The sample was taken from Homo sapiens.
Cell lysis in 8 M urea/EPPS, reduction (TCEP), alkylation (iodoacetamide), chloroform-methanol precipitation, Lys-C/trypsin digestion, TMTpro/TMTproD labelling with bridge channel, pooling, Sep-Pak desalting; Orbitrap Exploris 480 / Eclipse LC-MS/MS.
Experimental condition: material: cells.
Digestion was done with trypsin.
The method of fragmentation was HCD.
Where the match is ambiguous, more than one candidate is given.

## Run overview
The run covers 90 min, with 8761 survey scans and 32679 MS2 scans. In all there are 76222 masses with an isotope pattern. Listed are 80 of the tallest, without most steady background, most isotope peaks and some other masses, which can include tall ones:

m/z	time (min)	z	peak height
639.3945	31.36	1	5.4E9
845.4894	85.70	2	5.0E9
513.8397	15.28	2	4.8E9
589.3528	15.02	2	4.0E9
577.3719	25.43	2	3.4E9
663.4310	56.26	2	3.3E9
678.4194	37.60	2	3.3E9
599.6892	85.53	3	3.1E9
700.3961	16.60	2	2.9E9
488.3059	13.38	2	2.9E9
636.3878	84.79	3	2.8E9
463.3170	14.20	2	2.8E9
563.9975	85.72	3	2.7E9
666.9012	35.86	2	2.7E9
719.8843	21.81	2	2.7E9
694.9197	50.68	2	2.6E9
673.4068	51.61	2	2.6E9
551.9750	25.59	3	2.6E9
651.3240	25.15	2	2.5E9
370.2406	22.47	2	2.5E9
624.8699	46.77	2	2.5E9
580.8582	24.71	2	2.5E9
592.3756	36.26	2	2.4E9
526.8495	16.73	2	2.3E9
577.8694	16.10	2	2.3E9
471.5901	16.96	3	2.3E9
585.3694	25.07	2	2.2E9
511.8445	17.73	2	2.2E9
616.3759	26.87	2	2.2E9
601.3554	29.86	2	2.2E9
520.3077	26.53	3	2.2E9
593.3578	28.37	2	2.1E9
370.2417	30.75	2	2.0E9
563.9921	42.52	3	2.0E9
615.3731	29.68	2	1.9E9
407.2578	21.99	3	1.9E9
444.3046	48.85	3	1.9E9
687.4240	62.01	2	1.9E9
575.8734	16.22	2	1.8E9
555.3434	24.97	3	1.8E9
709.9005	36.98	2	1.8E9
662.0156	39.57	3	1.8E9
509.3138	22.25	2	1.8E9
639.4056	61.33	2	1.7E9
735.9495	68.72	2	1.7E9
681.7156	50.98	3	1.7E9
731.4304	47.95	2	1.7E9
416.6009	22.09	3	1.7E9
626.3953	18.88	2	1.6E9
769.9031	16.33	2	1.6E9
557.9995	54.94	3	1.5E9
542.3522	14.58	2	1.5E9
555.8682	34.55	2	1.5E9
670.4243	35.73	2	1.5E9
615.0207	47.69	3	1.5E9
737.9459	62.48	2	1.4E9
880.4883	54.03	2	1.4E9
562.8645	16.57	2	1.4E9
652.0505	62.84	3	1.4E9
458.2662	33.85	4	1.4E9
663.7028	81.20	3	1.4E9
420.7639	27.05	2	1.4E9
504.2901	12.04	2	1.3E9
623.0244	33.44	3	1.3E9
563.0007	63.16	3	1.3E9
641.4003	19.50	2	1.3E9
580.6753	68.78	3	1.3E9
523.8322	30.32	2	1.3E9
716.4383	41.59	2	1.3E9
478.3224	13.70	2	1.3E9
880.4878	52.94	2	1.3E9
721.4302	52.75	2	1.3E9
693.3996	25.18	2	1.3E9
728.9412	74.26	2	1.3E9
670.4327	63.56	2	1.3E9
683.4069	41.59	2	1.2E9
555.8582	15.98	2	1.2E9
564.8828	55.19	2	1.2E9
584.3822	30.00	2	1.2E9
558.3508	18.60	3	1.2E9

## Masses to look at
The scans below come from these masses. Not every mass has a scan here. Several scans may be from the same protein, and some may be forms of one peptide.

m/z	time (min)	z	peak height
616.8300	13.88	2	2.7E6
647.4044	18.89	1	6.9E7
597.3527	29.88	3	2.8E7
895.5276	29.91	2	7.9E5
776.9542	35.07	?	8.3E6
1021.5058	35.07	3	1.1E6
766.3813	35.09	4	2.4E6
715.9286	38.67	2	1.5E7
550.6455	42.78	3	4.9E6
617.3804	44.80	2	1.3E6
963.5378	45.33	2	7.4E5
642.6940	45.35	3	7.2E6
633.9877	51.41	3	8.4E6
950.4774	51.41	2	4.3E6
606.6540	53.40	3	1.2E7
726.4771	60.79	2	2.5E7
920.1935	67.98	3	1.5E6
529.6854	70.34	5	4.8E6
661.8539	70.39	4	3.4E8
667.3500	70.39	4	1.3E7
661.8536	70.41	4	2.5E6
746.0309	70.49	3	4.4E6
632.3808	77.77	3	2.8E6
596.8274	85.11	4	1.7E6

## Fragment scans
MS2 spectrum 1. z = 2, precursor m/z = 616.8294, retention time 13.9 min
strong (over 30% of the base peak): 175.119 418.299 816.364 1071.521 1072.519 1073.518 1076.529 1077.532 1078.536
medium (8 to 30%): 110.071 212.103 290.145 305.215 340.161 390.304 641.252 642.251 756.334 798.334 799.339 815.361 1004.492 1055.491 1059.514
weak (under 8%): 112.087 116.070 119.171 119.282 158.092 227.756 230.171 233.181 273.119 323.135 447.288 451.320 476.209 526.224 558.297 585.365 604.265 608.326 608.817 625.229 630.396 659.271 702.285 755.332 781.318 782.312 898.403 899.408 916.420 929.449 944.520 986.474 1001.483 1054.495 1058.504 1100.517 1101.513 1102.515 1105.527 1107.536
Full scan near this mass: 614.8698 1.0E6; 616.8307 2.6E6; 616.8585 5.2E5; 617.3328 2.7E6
Fragment assignments:
m/z 112.087: Imm-R-NH3
m/z 158.092: y1-NH3
m/z 175.119: y1
m/z 273.119: y2-NH3
m/z 290.145: y2
m/z 305.215: tag ion
m/z 340.161: int(PNQ)
m/z 390.304: a1
m/z 418.299: b1
m/z 476.209: y4
m/z 526.224: int(PNQGE)
m/z 604.265: y5
m/z 641.252: int(PNQGED)
m/z 798.334: y7-NH3
m/z 815.361: y7
Top hit: (+304.21)-LPNQGEDR (98%)
Protein: Mitochondrial genome maintenance exonuclease 1 (MGME1, Q9BQP7)

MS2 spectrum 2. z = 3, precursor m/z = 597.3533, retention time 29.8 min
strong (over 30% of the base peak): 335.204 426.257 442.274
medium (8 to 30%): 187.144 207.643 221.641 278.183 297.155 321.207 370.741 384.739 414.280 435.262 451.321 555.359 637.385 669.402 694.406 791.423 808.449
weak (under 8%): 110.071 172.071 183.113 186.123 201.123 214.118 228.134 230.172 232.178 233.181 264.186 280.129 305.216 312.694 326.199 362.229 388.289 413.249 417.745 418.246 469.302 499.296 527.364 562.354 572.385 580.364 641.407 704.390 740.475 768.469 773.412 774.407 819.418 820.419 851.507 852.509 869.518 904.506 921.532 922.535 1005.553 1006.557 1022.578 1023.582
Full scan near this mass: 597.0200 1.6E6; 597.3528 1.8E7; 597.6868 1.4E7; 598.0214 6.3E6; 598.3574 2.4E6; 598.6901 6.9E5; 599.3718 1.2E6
Fragment assignments:
m/z 110.071: Imm-H
m/z 172.071: int(NG)
m/z 183.113: int(VT-H2O)
m/z 186.123: int(NV-CO)
m/z 201.123: int(VT)
m/z 214.118: int(NV)
m/z 221.641: b1++
m/z 228.134: int(IN)
m/z 278.183: b2++
m/z 305.216: tag ion
m/z 326.199: b3-H2O++
m/z 335.204: b3++
m/z 384.739: b4++
m/z 414.280: a1
m/z 426.257: b5-H2O++
m/z 435.262: b5++
m/z 442.274: b1
m/z 451.321: y1
m/z 527.364: a2
m/z 555.359: b2
m/z 562.354: y2-H2O
m/z 580.364: y2
m/z 637.385: y3
m/z 641.407: a3
m/z 669.402: b3
m/z 694.406: y4
m/z 740.475: a4
m/z 768.469: b4
m/z 791.423: y5-NH3
m/z 808.449: y5
m/z 851.507: b5-H2O
m/z 869.518: b5
m/z 904.506: y6-NH3
m/z 921.532: y6
m/z 922.535: y6 13C
m/z 1005.553: y7-NH3
m/z 1006.557: y7-NH3 13C
m/z 1022.578: y7
m/z 1023.582: y7 13C
Top hit: (+304.21)-HINVTINGGEK(+304.21) (99%)
Protein: Multidrug resistance-associated protein 1 (ABCC1, P33527)

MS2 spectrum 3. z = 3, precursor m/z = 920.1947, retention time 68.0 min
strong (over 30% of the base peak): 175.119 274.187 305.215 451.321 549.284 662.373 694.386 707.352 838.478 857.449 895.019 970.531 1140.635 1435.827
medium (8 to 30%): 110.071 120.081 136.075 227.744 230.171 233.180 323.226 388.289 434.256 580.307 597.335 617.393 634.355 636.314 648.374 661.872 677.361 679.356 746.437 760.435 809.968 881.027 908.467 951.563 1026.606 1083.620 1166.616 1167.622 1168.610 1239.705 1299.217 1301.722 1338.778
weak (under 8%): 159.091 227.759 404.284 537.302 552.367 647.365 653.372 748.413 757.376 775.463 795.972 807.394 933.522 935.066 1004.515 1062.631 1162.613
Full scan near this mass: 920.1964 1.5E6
Fragment assignments:
m/z 136.075: Imm-Y
m/z 175.119: y1
m/z 274.187: y2
m/z 305.215: tag ion
m/z 434.256: b1
m/z 549.284: b2
m/z 580.307: y5-NH3
m/z 597.335: y5
m/z 617.393: int(PSK(+304.21))
m/z 636.314: b3
m/z 653.372: b7-H2O++
m/z 662.373: b7++
m/z 677.361: y6-NH3
m/z 679.356: a4
m/z 694.386: y6
m/z 707.352: b4
m/z 760.435: b9++
m/z 809.968: b10++
m/z 838.478: b11++
m/z 857.449: y7
m/z 895.019: b12++
m/z 951.563: b13++
m/z 970.531: y8
m/z 1026.606: y16++
m/z 1083.620: y9
m/z 1140.635: y10
m/z 1239.705: y11
m/z 1338.778: y12
m/z 1435.827: y13
Top hit: (+304.21)-EDSAPSK(+304.21)PVVGIIYPPPEVR (99%)
Protein: Splicing factor 3A subunit 1 (SF3A1, Q15459)

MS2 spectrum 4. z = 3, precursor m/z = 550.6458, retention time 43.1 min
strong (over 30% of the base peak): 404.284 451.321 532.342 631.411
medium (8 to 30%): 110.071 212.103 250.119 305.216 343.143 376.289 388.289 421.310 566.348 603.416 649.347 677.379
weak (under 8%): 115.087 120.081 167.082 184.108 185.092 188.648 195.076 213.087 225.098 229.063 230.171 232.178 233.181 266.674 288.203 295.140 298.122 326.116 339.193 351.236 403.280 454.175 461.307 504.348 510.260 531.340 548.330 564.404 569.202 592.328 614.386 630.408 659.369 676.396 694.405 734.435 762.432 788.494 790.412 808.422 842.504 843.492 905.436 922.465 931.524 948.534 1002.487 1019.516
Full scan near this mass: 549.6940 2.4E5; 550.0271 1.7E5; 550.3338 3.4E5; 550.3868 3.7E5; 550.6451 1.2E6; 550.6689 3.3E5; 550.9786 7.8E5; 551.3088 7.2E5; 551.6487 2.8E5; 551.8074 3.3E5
Fragment assignments:
m/z 184.108: int(PN-CO)
m/z 212.103: int(PN)
m/z 305.216: tag ion
m/z 339.193: y3++
m/z 343.143: int(PNM)
m/z 376.289: a1
m/z 404.284: b1
m/z 451.321: y1
m/z 454.175: int(PNMQ(-17.03))
m/z 504.348: a2
m/z 510.260: y6++
m/z 532.342: b2
m/z 566.348: y2
m/z 569.202: int(PNMQ(-17.03)D)
m/z 603.416: a3
m/z 614.386: b3-NH3
m/z 631.411: b3
m/z 659.369: y3-H2O
m/z 677.379: y3
m/z 790.412: y4-H2O
m/z 808.422: y4
m/z 842.504: b5
m/z 905.436: y5-NH3
m/z 922.465: y5
m/z 1002.487: y6-NH3
m/z 1019.516: y6
Top hit: (+304.21)-VQVPNMQ(-17.03)DK(+304.21) (65%) / (+304.21)-VQVPN(-17.03)MQDK(+304.21) (5%)
The peaks do not settle the modification site.
Protein: Splicing factor 3A subunit 1 (SF3A1, Q15459), if the peptide is right

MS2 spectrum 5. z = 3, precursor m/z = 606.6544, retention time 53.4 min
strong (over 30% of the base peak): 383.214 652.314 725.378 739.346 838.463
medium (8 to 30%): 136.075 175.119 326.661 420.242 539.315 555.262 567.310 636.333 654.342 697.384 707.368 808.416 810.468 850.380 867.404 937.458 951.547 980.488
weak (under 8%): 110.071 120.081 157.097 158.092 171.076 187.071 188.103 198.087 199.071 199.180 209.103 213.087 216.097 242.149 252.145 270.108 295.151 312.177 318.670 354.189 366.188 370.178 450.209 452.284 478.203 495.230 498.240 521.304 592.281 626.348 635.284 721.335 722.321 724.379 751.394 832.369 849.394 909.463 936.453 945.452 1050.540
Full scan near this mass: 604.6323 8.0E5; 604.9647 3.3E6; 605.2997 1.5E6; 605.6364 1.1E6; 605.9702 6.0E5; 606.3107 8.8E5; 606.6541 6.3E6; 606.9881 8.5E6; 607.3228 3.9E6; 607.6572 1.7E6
Fragment assignments:
m/z 110.071: Imm-H
m/z 120.081: Imm-F
m/z 158.092: y1-NH3
m/z 175.119: y1
m/z 187.071: int(DA)
m/z 188.103: int(QS-CO)
m/z 198.087: int(QS-H2O)
m/z 209.103: int(AH)
m/z 216.097: int(QS)
m/z 242.149: int(LQ)
m/z 270.108: int(PGD)
m/z 295.151: y2-NH3
m/z 312.177: y2
m/z 326.661: y6++
m/z 366.188: y3-NH3
m/z 370.178: y7++
m/z 383.214: y3
m/z 420.242: b1
m/z 478.203: int(PGDAH)
m/z 498.240: y4
m/z 539.315: a2
m/z 555.262: y5
m/z 567.310: b2
m/z 626.348: a3
m/z 635.284: y6-NH3
m/z 636.333: b3-H2O
m/z 652.314: y6
m/z 654.342: b3
m/z 697.384: a4
m/z 707.368: b4-H2O
m/z 721.335: y7-H2O
m/z 722.321: y7-NH3
m/z 725.378: b4
m/z 739.346: y7
m/z 810.468: a5
m/z 838.463: b5
m/z 849.394: y8-H2O
m/z 850.380: y8-NH3
m/z 867.404: y8
m/z 951.547: b6
m/z 980.488: y9
Top hit: (+304.21)-DFSALLQSPGDAHR (99%)
Protein: Protein KHNYN (KHNYN, O15037)

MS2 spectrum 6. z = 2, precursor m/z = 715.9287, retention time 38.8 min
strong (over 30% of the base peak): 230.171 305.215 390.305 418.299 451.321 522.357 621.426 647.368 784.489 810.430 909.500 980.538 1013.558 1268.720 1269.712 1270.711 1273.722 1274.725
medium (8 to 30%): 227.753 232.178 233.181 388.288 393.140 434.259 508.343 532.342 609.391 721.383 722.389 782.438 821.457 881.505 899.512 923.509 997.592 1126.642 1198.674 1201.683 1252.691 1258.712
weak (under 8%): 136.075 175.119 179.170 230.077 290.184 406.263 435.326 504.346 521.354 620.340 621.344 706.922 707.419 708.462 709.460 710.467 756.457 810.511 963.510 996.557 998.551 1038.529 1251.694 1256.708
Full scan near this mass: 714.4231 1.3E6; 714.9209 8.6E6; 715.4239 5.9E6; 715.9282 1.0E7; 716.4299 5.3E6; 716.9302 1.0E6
Fragment assignments:
m/z 136.075: Imm-Y
m/z 305.215: tag ion
m/z 390.305: a1
m/z 418.299: b1
m/z 451.321: y1
m/z 504.346: a2
m/z 508.343: y2
m/z 532.342: b2
m/z 706.922: precursor-H2O++
m/z 707.419: precursor-NH3++
m/z 881.505: y5-H2O
m/z 899.512: y5
m/z 923.509: b5
m/z 963.510: b6-NH3
m/z 980.538: b6
m/z 1013.558: y6
Top hit: (+304.21)-INEYVGK(+304.21) (75%)
Protein: Hamartin (TSC1, Q92574), if the peptide is right

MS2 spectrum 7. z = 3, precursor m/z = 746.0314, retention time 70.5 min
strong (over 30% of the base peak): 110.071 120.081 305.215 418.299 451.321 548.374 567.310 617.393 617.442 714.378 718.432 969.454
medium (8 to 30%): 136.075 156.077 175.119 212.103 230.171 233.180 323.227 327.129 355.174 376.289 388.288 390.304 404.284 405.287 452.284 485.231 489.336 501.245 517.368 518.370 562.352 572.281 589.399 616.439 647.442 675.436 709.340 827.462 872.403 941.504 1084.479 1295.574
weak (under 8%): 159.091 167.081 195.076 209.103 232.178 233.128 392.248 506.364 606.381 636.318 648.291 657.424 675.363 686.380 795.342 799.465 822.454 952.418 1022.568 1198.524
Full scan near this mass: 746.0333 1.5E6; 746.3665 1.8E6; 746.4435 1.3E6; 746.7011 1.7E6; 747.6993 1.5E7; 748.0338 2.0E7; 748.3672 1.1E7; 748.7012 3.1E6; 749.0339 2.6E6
Fragment assignments:
m/z 110.071: Imm-H
m/z 120.081: Imm-F
m/z 136.075: Imm-Y
m/z 175.119: y1
m/z 209.103: int(HA)
m/z 212.103: int(NP)
m/z 305.215: tag ion
m/z 327.129: int(PND)
m/z 355.174: y5++
m/z 452.284: b1
m/z 485.231: y7++
m/z 501.245: y3
m/z 567.310: b2
m/z 572.281: y4
m/z 648.291: y10++
m/z 686.380: a3
m/z 709.340: y5
m/z 714.378: b3
m/z 795.342: int(PYHAYY)
m/z 799.465: a4
m/z 827.462: b4
m/z 872.403: y6
m/z 941.504: b5
m/z 969.454: y7
m/z 1084.479: y8
m/z 1198.524: y9
m/z 1295.574: y10
Top hit: (+304.21)-FN(+0.98)FLNPNDPYHAYYR (99%)
Protein: Splicing factor 3A subunit 1 (SF3A1, Q15459)

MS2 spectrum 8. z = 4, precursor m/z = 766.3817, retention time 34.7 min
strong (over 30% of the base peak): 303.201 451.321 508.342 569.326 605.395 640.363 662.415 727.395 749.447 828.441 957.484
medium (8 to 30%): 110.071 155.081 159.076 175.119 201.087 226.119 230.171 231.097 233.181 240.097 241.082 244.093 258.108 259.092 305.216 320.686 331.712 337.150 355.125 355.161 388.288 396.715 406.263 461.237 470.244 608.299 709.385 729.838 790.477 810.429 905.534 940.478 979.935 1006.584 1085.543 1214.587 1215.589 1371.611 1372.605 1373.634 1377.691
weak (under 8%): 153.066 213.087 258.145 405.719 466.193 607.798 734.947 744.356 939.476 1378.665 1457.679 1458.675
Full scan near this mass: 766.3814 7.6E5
Fragment assignments:
m/z 155.081: int(GP)
m/z 159.076: int(AS)
m/z 201.087: int(AE)
m/z 213.087: int(TE-H2O)
m/z 231.097: int(TE)
m/z 240.097: int(EQ-H2O)
m/z 241.082: int(EE-H2O)
m/z 244.093: int(QD)
m/z 258.108: int(EQ)
m/z 258.145: int(GVT)
m/z 259.092: int(EE)
m/z 303.201: y3++
m/z 305.216: tag ion
m/z 331.712: y4++
m/z 406.263: b1
m/z 451.321: y1
m/z 508.342: y2
m/z 569.326: b2
m/z 605.395: y3
m/z 640.363: b3
m/z 662.415: y4
m/z 709.385: b4-H2O
m/z 727.395: b4
m/z 749.447: y5
m/z 810.429: b5-H2O
m/z 828.441: b5
m/z 905.534: y7
m/z 939.476: b6-H2O
m/z 940.478: b6-H2O 13C
m/z 957.484: b6
m/z 1006.584: y8
m/z 1085.543: b7
m/z 1214.587: b8
m/z 1215.589: b8 13C
m/z 1457.679: b10
m/z 1458.675: b10 13C
Top hit: (+304.21)-TYASTEQEQDAEENGVTGVSGPGK(+304.21) (99%)
Protein: Multidrug resistance-associated protein 1 (ABCC1, P33527)

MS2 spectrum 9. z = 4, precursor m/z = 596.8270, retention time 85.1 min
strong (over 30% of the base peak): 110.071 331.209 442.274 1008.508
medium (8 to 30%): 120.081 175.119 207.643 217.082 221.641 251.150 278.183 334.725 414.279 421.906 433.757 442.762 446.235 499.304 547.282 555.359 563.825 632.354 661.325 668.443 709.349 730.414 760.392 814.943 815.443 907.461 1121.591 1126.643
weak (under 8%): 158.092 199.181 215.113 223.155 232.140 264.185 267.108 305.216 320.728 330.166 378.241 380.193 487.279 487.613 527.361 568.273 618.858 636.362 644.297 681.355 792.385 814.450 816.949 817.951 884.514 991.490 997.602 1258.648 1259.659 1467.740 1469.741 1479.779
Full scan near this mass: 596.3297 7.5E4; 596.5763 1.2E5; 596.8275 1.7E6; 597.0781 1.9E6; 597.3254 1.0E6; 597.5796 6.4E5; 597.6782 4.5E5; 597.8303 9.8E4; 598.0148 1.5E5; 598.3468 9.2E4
Fragment assignments:
m/z 110.071: Imm-H
m/z 120.081: Imm-F
m/z 158.092: y1-NH3
m/z 175.119: y1
m/z 215.113: y2-NH3
m/z 217.082: int(SE)
m/z 221.641: b1++
m/z 223.155: int(HL-CO)
m/z 232.140: y2
m/z 251.150: int(HL)
m/z 267.108: int(EH)
m/z 278.183: b2++
m/z 305.216: tag ion
m/z 330.166: int(ISE)
m/z 331.209: y3
m/z 334.725: b3++
m/z 378.241: b4++
m/z 380.193: int(LEH)
m/z 414.279: a1
m/z 421.906: b8+++
m/z 433.757: b5-H2O++
m/z 442.274: b1
m/z 442.762: b5++
m/z 446.235: y4
m/z 499.304: b6++
m/z 527.361: a2
m/z 547.282: y5
m/z 555.359: b2
m/z 563.825: b7++
m/z 632.354: b8++
m/z 644.297: y6-NH3
m/z 661.325: y6
m/z 668.443: b3
m/z 730.414: b10-H2O++
m/z 760.392: y7
m/z 884.514: b5
m/z 907.461: y8
m/z 991.490: y9-NH3
m/z 997.602: b6
m/z 1008.508: y9
m/z 1121.591: y10
m/z 1126.643: b7
m/z 1258.648: y11
m/z 1259.659: y11 13C
Top hit: (+304.21)-HIISELEHLTFVNTDVGR (99%)
Protein: Pleckstrin homology domain-containing family M member 1 (PLEKHM1, Q9Y4G2)

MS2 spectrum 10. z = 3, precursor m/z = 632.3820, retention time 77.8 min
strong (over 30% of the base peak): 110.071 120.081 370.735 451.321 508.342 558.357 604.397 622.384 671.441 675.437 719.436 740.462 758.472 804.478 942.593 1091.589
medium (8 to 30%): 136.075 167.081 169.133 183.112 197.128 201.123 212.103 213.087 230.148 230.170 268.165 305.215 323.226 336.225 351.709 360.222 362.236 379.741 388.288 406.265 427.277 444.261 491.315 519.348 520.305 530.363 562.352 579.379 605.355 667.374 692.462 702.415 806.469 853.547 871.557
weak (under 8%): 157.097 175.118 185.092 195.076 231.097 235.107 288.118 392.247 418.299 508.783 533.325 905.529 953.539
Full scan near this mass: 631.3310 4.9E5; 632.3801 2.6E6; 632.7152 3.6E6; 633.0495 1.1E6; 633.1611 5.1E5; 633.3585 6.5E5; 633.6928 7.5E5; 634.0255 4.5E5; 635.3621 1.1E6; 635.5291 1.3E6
Fragment assignments:
m/z 120.081: Imm-F
m/z 157.097: int(SP-CO)
m/z 167.081: int(SP-H2O)
m/z 169.133: int(PV-CO)
m/z 183.112: int(LS-H2O)
m/z 185.092: int(SP)
m/z 197.128: int(PV)
m/z 201.123: int(LS)
m/z 212.103: int(PN)
m/z 235.107: int(FS)
m/z 305.215: tag ion
m/z 351.709: y4-NH3++
m/z 360.222: y4++
m/z 362.236: b1
m/z 451.321: y1
m/z 491.315: y2-NH3
m/z 508.342: y2
m/z 530.363: a3
m/z 558.357: b3
m/z 605.355: y3-NH3
m/z 622.384: y3
m/z 671.441: b4
m/z 702.415: y4-NH3
m/z 719.436: y4
m/z 740.462: b5-H2O
m/z 758.472: b5
m/z 806.469: y5
m/z 853.547: b6-H2O
m/z 871.557: b6
m/z 942.593: b7
m/z 953.539: y6
Top hit: (+304.21)-GPVLSLAFSPNGK(+304.21) (99%)
Protein: TAF5-like RNA polymerase II p300/CBP-associated factor-associated factor 65 kDa subunit 5L (TAF5L, O75529)
Looks chimeric with: (+304.21)-SVLAETEGILQK(+304.21) (3+, m/z 632.71): y2 579.379, b3 604.397, b4 675.437, y3 692.462, b5 804.478, b6 905.529, b8 1091.589

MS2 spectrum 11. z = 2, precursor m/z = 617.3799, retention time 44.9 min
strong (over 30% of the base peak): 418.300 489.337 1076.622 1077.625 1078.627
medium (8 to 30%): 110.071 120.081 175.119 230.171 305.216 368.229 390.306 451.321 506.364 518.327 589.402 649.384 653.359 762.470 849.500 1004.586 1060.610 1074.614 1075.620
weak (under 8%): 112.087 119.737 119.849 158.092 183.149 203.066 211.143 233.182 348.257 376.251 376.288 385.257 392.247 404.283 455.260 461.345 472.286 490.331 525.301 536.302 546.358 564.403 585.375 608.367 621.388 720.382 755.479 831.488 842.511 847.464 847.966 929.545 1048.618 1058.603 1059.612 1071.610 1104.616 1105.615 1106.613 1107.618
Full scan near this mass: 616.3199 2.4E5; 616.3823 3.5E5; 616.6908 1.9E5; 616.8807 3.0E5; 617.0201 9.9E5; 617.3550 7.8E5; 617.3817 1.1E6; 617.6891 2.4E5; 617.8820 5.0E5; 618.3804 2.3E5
Fragment assignments:
m/z 112.087: Imm-R-NH3
m/z 158.092: y1-NH3
m/z 175.119: y1
m/z 305.216: tag ion
m/z 368.229: y3-NH3
m/z 385.257: y3
m/z 392.247: b1
m/z 455.260: y4-NH3
m/z 472.286: y4
m/z 536.302: b3
m/z 585.375: y5
m/z 608.367: precursor-H2O++
m/z 621.388: a4
m/z 649.384: b4
m/z 755.479: y7
m/z 762.470: b5
m/z 831.488: b6-H2O
m/z 842.511: y8
m/z 849.500: b6
Top hit: (+304.21)-SSGLLSPLR (99%)
Protein: E3 ubiquitin-protein ligase listerin (LTN1, O94822)

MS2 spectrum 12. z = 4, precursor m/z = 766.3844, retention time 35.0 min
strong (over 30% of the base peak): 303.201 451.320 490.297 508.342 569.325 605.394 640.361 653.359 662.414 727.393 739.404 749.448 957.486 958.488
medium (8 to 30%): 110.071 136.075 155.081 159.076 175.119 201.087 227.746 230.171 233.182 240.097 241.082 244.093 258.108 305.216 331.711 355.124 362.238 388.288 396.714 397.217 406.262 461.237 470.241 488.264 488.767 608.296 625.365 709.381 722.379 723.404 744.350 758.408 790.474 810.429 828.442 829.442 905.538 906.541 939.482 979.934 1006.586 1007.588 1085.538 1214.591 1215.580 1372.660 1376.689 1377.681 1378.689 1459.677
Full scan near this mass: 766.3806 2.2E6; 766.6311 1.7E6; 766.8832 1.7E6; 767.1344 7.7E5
Same precursor as scan 8 and at about the same time. The peaks in common include that scan's y2, y3, y3++, y4, y4++, y5, y7 and y8.
Fragment assignments:
m/z 136.075: Imm-Y
m/z 155.081: int(GP)
m/z 159.076: int(AS)
m/z 201.087: int(AE)
m/z 240.097: int(EQ-H2O)
m/z 244.093: int(QD)
m/z 258.108: int(EQ)
m/z 303.201: y3++
m/z 305.216: tag ion
m/z 331.711: y4++
m/z 406.262: b1
m/z 451.320: y1
m/z 508.342: y2
m/z 569.325: b2
m/z 605.394: y3
m/z 640.361: b3
m/z 662.414: y4
m/z 709.381: b4-H2O
m/z 727.393: b4
m/z 749.448: y5
m/z 810.429: b5-H2O
m/z 828.442: b5
m/z 905.538: y7
m/z 906.541: y7 13C
m/z 939.482: b6-H2O
m/z 957.486: b6
m/z 958.488: b6 13C
m/z 1006.586: y8
m/z 1007.588: y8 13C
m/z 1085.538: b7
m/z 1214.591: b8
Top hit: (+304.21)-TYASTEQEQDAEENGVTGVSGPGK(+304.21) (99%)
Protein: Multidrug resistance-associated protein 1 (ABCC1, P33527)

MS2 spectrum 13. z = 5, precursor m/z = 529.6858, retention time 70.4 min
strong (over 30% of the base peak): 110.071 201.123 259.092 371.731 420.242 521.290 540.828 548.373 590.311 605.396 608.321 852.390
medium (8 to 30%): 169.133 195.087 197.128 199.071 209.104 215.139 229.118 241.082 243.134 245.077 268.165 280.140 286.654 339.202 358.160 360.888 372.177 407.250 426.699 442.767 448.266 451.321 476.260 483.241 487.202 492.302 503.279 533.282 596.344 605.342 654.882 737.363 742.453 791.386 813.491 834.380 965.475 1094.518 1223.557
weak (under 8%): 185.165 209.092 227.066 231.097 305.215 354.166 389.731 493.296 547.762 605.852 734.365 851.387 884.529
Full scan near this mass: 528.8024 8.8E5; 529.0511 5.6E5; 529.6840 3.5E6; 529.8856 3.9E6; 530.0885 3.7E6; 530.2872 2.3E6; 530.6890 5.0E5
Fragment assignments:
m/z 110.071: Imm-H
m/z 169.133: int(PV-CO)
m/z 195.087: int(HG)
m/z 197.128: int(PV)
m/z 201.123: int(DI-CO)
m/z 209.104: int(AH)
m/z 215.139: int(IE-CO)
m/z 227.066: int(ED-H2O)
m/z 229.118: int(DI)
m/z 231.097: int(EE-CO)
m/z 241.082: int(EE-H2O)
m/z 243.134: int(IE)
m/z 245.077: int(ED)
m/z 259.092: int(EE)
m/z 268.165: int(PVA)
m/z 280.140: int(AAH)
m/z 305.215: tag ion
m/z 339.202: int(PVAA)
m/z 354.166: int(IEE-H2O)
m/z 358.160: int(EDI)
m/z 360.888: y8+++
m/z 371.731: y4++
m/z 372.177: int(IEE)
m/z 407.250: y5++
m/z 420.242: b1
m/z 442.767: y6++
m/z 451.321: y1
m/z 476.260: int(PVAAH)
m/z 487.202: int(EDIE)
m/z 492.302: y7++
m/z 493.296: a2
m/z 503.279: b2-H2O
m/z 521.290: b2
m/z 533.282: int(PVAAHG)
m/z 540.828: y8++
m/z 548.373: y2
m/z 590.311: b3-H2O
m/z 596.344: y9-H2O++
m/z 605.396: y3
m/z 608.321: b3
m/z 654.882: y10++
m/z 737.363: b4
m/z 742.453: y4
m/z 813.491: y5
m/z 834.380: b5-H2O
m/z 852.390: b5
m/z 884.529: y6
m/z 965.475: b6
m/z 1094.518: b7
m/z 1223.557: b8
Top hit: (+304.21)-DTSEDIEELVEPVAAHGPK(+304.21) (99%)
Protein: 26S proteasome non-ATPase regulatory subunit 1 (PSMD1, Q99460)

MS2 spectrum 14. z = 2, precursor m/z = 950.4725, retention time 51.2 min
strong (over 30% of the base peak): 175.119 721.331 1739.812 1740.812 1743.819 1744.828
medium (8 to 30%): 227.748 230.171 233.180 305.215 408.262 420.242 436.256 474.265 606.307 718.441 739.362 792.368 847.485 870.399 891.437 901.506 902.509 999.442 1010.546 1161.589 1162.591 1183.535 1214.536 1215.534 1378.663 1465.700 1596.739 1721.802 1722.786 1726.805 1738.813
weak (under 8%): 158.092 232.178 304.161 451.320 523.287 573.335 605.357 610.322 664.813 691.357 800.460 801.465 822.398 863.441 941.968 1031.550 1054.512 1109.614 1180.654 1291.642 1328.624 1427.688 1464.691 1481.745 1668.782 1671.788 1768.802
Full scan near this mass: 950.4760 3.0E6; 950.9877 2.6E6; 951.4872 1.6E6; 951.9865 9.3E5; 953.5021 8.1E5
Fragment assignments:
m/z 158.092: y1-NH3
m/z 175.119: y1
m/z 304.161: y2
m/z 305.215: tag ion
m/z 408.262: a1
m/z 436.256: b1
m/z 474.265: y4
m/z 523.287: b2
m/z 573.335: y5
m/z 610.322: b3
m/z 739.362: b4
m/z 800.460: y7
m/z 801.465: y7 13C
m/z 870.399: b5
m/z 901.506: y8
m/z 902.509: y8 13C
m/z 941.968: precursor-NH3++
m/z 999.442: b6
m/z 1161.589: y10
m/z 1214.536: b8
m/z 1215.534: b8 13C
m/z 1464.691: y13
Top hit: (+304.21)-MSSEMETNIVAVER (90%)
Protein: Multidrug resistance-associated protein 1 (ABCC1, P33527)

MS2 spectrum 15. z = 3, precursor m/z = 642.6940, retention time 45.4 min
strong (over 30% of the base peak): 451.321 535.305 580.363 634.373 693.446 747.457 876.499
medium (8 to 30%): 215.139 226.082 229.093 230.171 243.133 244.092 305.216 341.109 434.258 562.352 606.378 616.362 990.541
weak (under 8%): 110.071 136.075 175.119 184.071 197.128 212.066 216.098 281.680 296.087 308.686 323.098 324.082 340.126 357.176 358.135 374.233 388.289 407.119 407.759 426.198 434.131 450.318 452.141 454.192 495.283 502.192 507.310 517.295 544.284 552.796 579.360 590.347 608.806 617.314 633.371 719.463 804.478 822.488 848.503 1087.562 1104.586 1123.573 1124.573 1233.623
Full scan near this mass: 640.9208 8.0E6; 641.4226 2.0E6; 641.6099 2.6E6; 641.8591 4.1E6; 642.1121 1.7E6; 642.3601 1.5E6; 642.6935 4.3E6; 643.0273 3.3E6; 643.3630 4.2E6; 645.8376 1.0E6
Fragment assignments:
m/z 215.139: int(LE-CO)
m/z 216.098: int(EN-CO)
m/z 226.082: int(EN-H2O)
m/z 229.093: int(NN)
m/z 243.133: int(LE)
m/z 244.092: int(EN)
m/z 281.680: y2-H2O++
m/z 305.216: tag ion
m/z 340.126: int(ENN-H2O)
m/z 357.176: int(LEN)
m/z 358.135: int(ENN)
m/z 434.258: b1
m/z 451.321: y1
m/z 507.310: a2
m/z 517.295: b2-H2O
m/z 535.305: b2
m/z 562.352: y2-H2O
m/z 580.363: y2
m/z 606.378: a3
m/z 616.362: b3-H2O
m/z 634.373: b3
m/z 693.446: y3
m/z 719.463: a4
m/z 747.457: b4
m/z 804.478: y4-H2O
m/z 822.488: y4
m/z 848.503: a5
m/z 876.499: b5
m/z 990.541: b6
m/z 1087.562: b7-NH3
m/z 1104.586: b7
m/z 1233.623: b8
Top hit: (+304.21)-ETVLENNELEK(+304.21) (99%)
Protein: E3 ubiquitin-protein ligase listerin (LTN1, O94822)

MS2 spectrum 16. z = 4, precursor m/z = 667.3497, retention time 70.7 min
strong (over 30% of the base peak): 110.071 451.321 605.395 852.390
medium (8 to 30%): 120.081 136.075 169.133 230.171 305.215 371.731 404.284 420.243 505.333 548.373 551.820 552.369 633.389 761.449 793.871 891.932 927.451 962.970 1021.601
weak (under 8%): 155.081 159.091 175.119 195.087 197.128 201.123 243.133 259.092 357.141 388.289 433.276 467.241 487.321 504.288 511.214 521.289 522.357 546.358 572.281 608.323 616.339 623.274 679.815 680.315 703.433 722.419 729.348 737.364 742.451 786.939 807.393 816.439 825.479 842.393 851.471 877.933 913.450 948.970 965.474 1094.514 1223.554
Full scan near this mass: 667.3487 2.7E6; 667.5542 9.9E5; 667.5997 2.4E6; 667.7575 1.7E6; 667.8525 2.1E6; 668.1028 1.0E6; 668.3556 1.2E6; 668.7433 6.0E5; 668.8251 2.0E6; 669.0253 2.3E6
Fragment assignments: no ion series assigned
Top hit: none found

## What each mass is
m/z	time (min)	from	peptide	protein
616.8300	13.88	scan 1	(+304.21)-LPNQGEDR	MGME1
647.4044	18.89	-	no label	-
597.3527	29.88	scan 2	(+304.21)-HINVTINGGEK(+304.21)	ABCC1
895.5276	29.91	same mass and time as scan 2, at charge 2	(+304.21)-HINVTINGGEK(+304.21)	ABCC1
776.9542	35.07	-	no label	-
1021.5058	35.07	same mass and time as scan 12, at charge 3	(+304.21)-TYASTEQEQDAEENGVTGVSGPGK(+304.21)	ABCC1
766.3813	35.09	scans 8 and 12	(+304.21)-TYASTEQEQDAEENGVTGVSGPGK(+304.21)	ABCC1
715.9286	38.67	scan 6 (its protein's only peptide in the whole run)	(+304.21)-INEYVGK(+304.21) (uncertain)	TSC1, if the peptide is right (rests on one peptide)
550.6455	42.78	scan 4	(+304.21)-VQVPNMQ(-17.03)DK(+304.21) (uncertain)	SF3A1, if the peptide is right
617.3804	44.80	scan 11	(+304.21)-SSGLLSPLR	LTN1
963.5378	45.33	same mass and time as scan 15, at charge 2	(+304.21)-ETVLENNELEK(+304.21)	LTN1
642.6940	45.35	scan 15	(+304.21)-ETVLENNELEK(+304.21)	LTN1
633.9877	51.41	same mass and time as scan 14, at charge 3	(+304.21)-MSSEMETNIVAVER	ABCC1
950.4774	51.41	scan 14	(+304.21)-MSSEMETNIVAVER	ABCC1
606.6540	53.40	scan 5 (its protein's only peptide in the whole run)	(+304.21)-DFSALLQSPGDAHR	KHNYN (rests on one peptide)
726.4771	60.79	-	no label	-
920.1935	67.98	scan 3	(+304.21)-EDSAPSK(+304.21)PVVGIIYPPPEVR	SF3A1
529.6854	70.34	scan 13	(+304.21)-DTSEDIEELVEPVAAHGPK(+304.21)	PSMD1
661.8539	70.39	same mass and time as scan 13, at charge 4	(+304.21)-DTSEDIEELVEPVAAHGPK(+304.21)	PSMD1
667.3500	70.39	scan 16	no label	-
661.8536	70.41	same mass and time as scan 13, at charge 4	(+304.21)-DTSEDIEELVEPVAAHGPK(+304.21)	PSMD1
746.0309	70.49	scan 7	(+304.21)-FN(+0.98)FLNPNDPYHAYYR	SF3A1
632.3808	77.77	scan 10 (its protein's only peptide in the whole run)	(+304.21)-GPVLSLAFSPNGK(+304.21)	TAF5L (rests on one peptide)
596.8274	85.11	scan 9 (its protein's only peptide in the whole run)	(+304.21)-HIISELEHLTFVNTDVGR	PLEKHM1 (rests on one peptide)

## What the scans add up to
- Scans 2, 8, 12 and 14: 3 peptides of Multidrug resistance-associated protein 1 (ABCC1, P33527). These scans cover residues 868-891, 1250-1263 and 1312-1322 of its 1531 residues.
- Scans 3 and 7: 2 peptides of Splicing factor 3A subunit 1 (SF3A1, Q15459). These scans cover residues 31-50 and 81-95 of its 793 residues. Scan 4 may belong here too.
- Scans 11 and 15: 2 peptides of E3 ubiquitin-protein ligase listerin (LTN1, O94822). These scans cover residues 578-586 and 1015-1025 of its 1766 residues.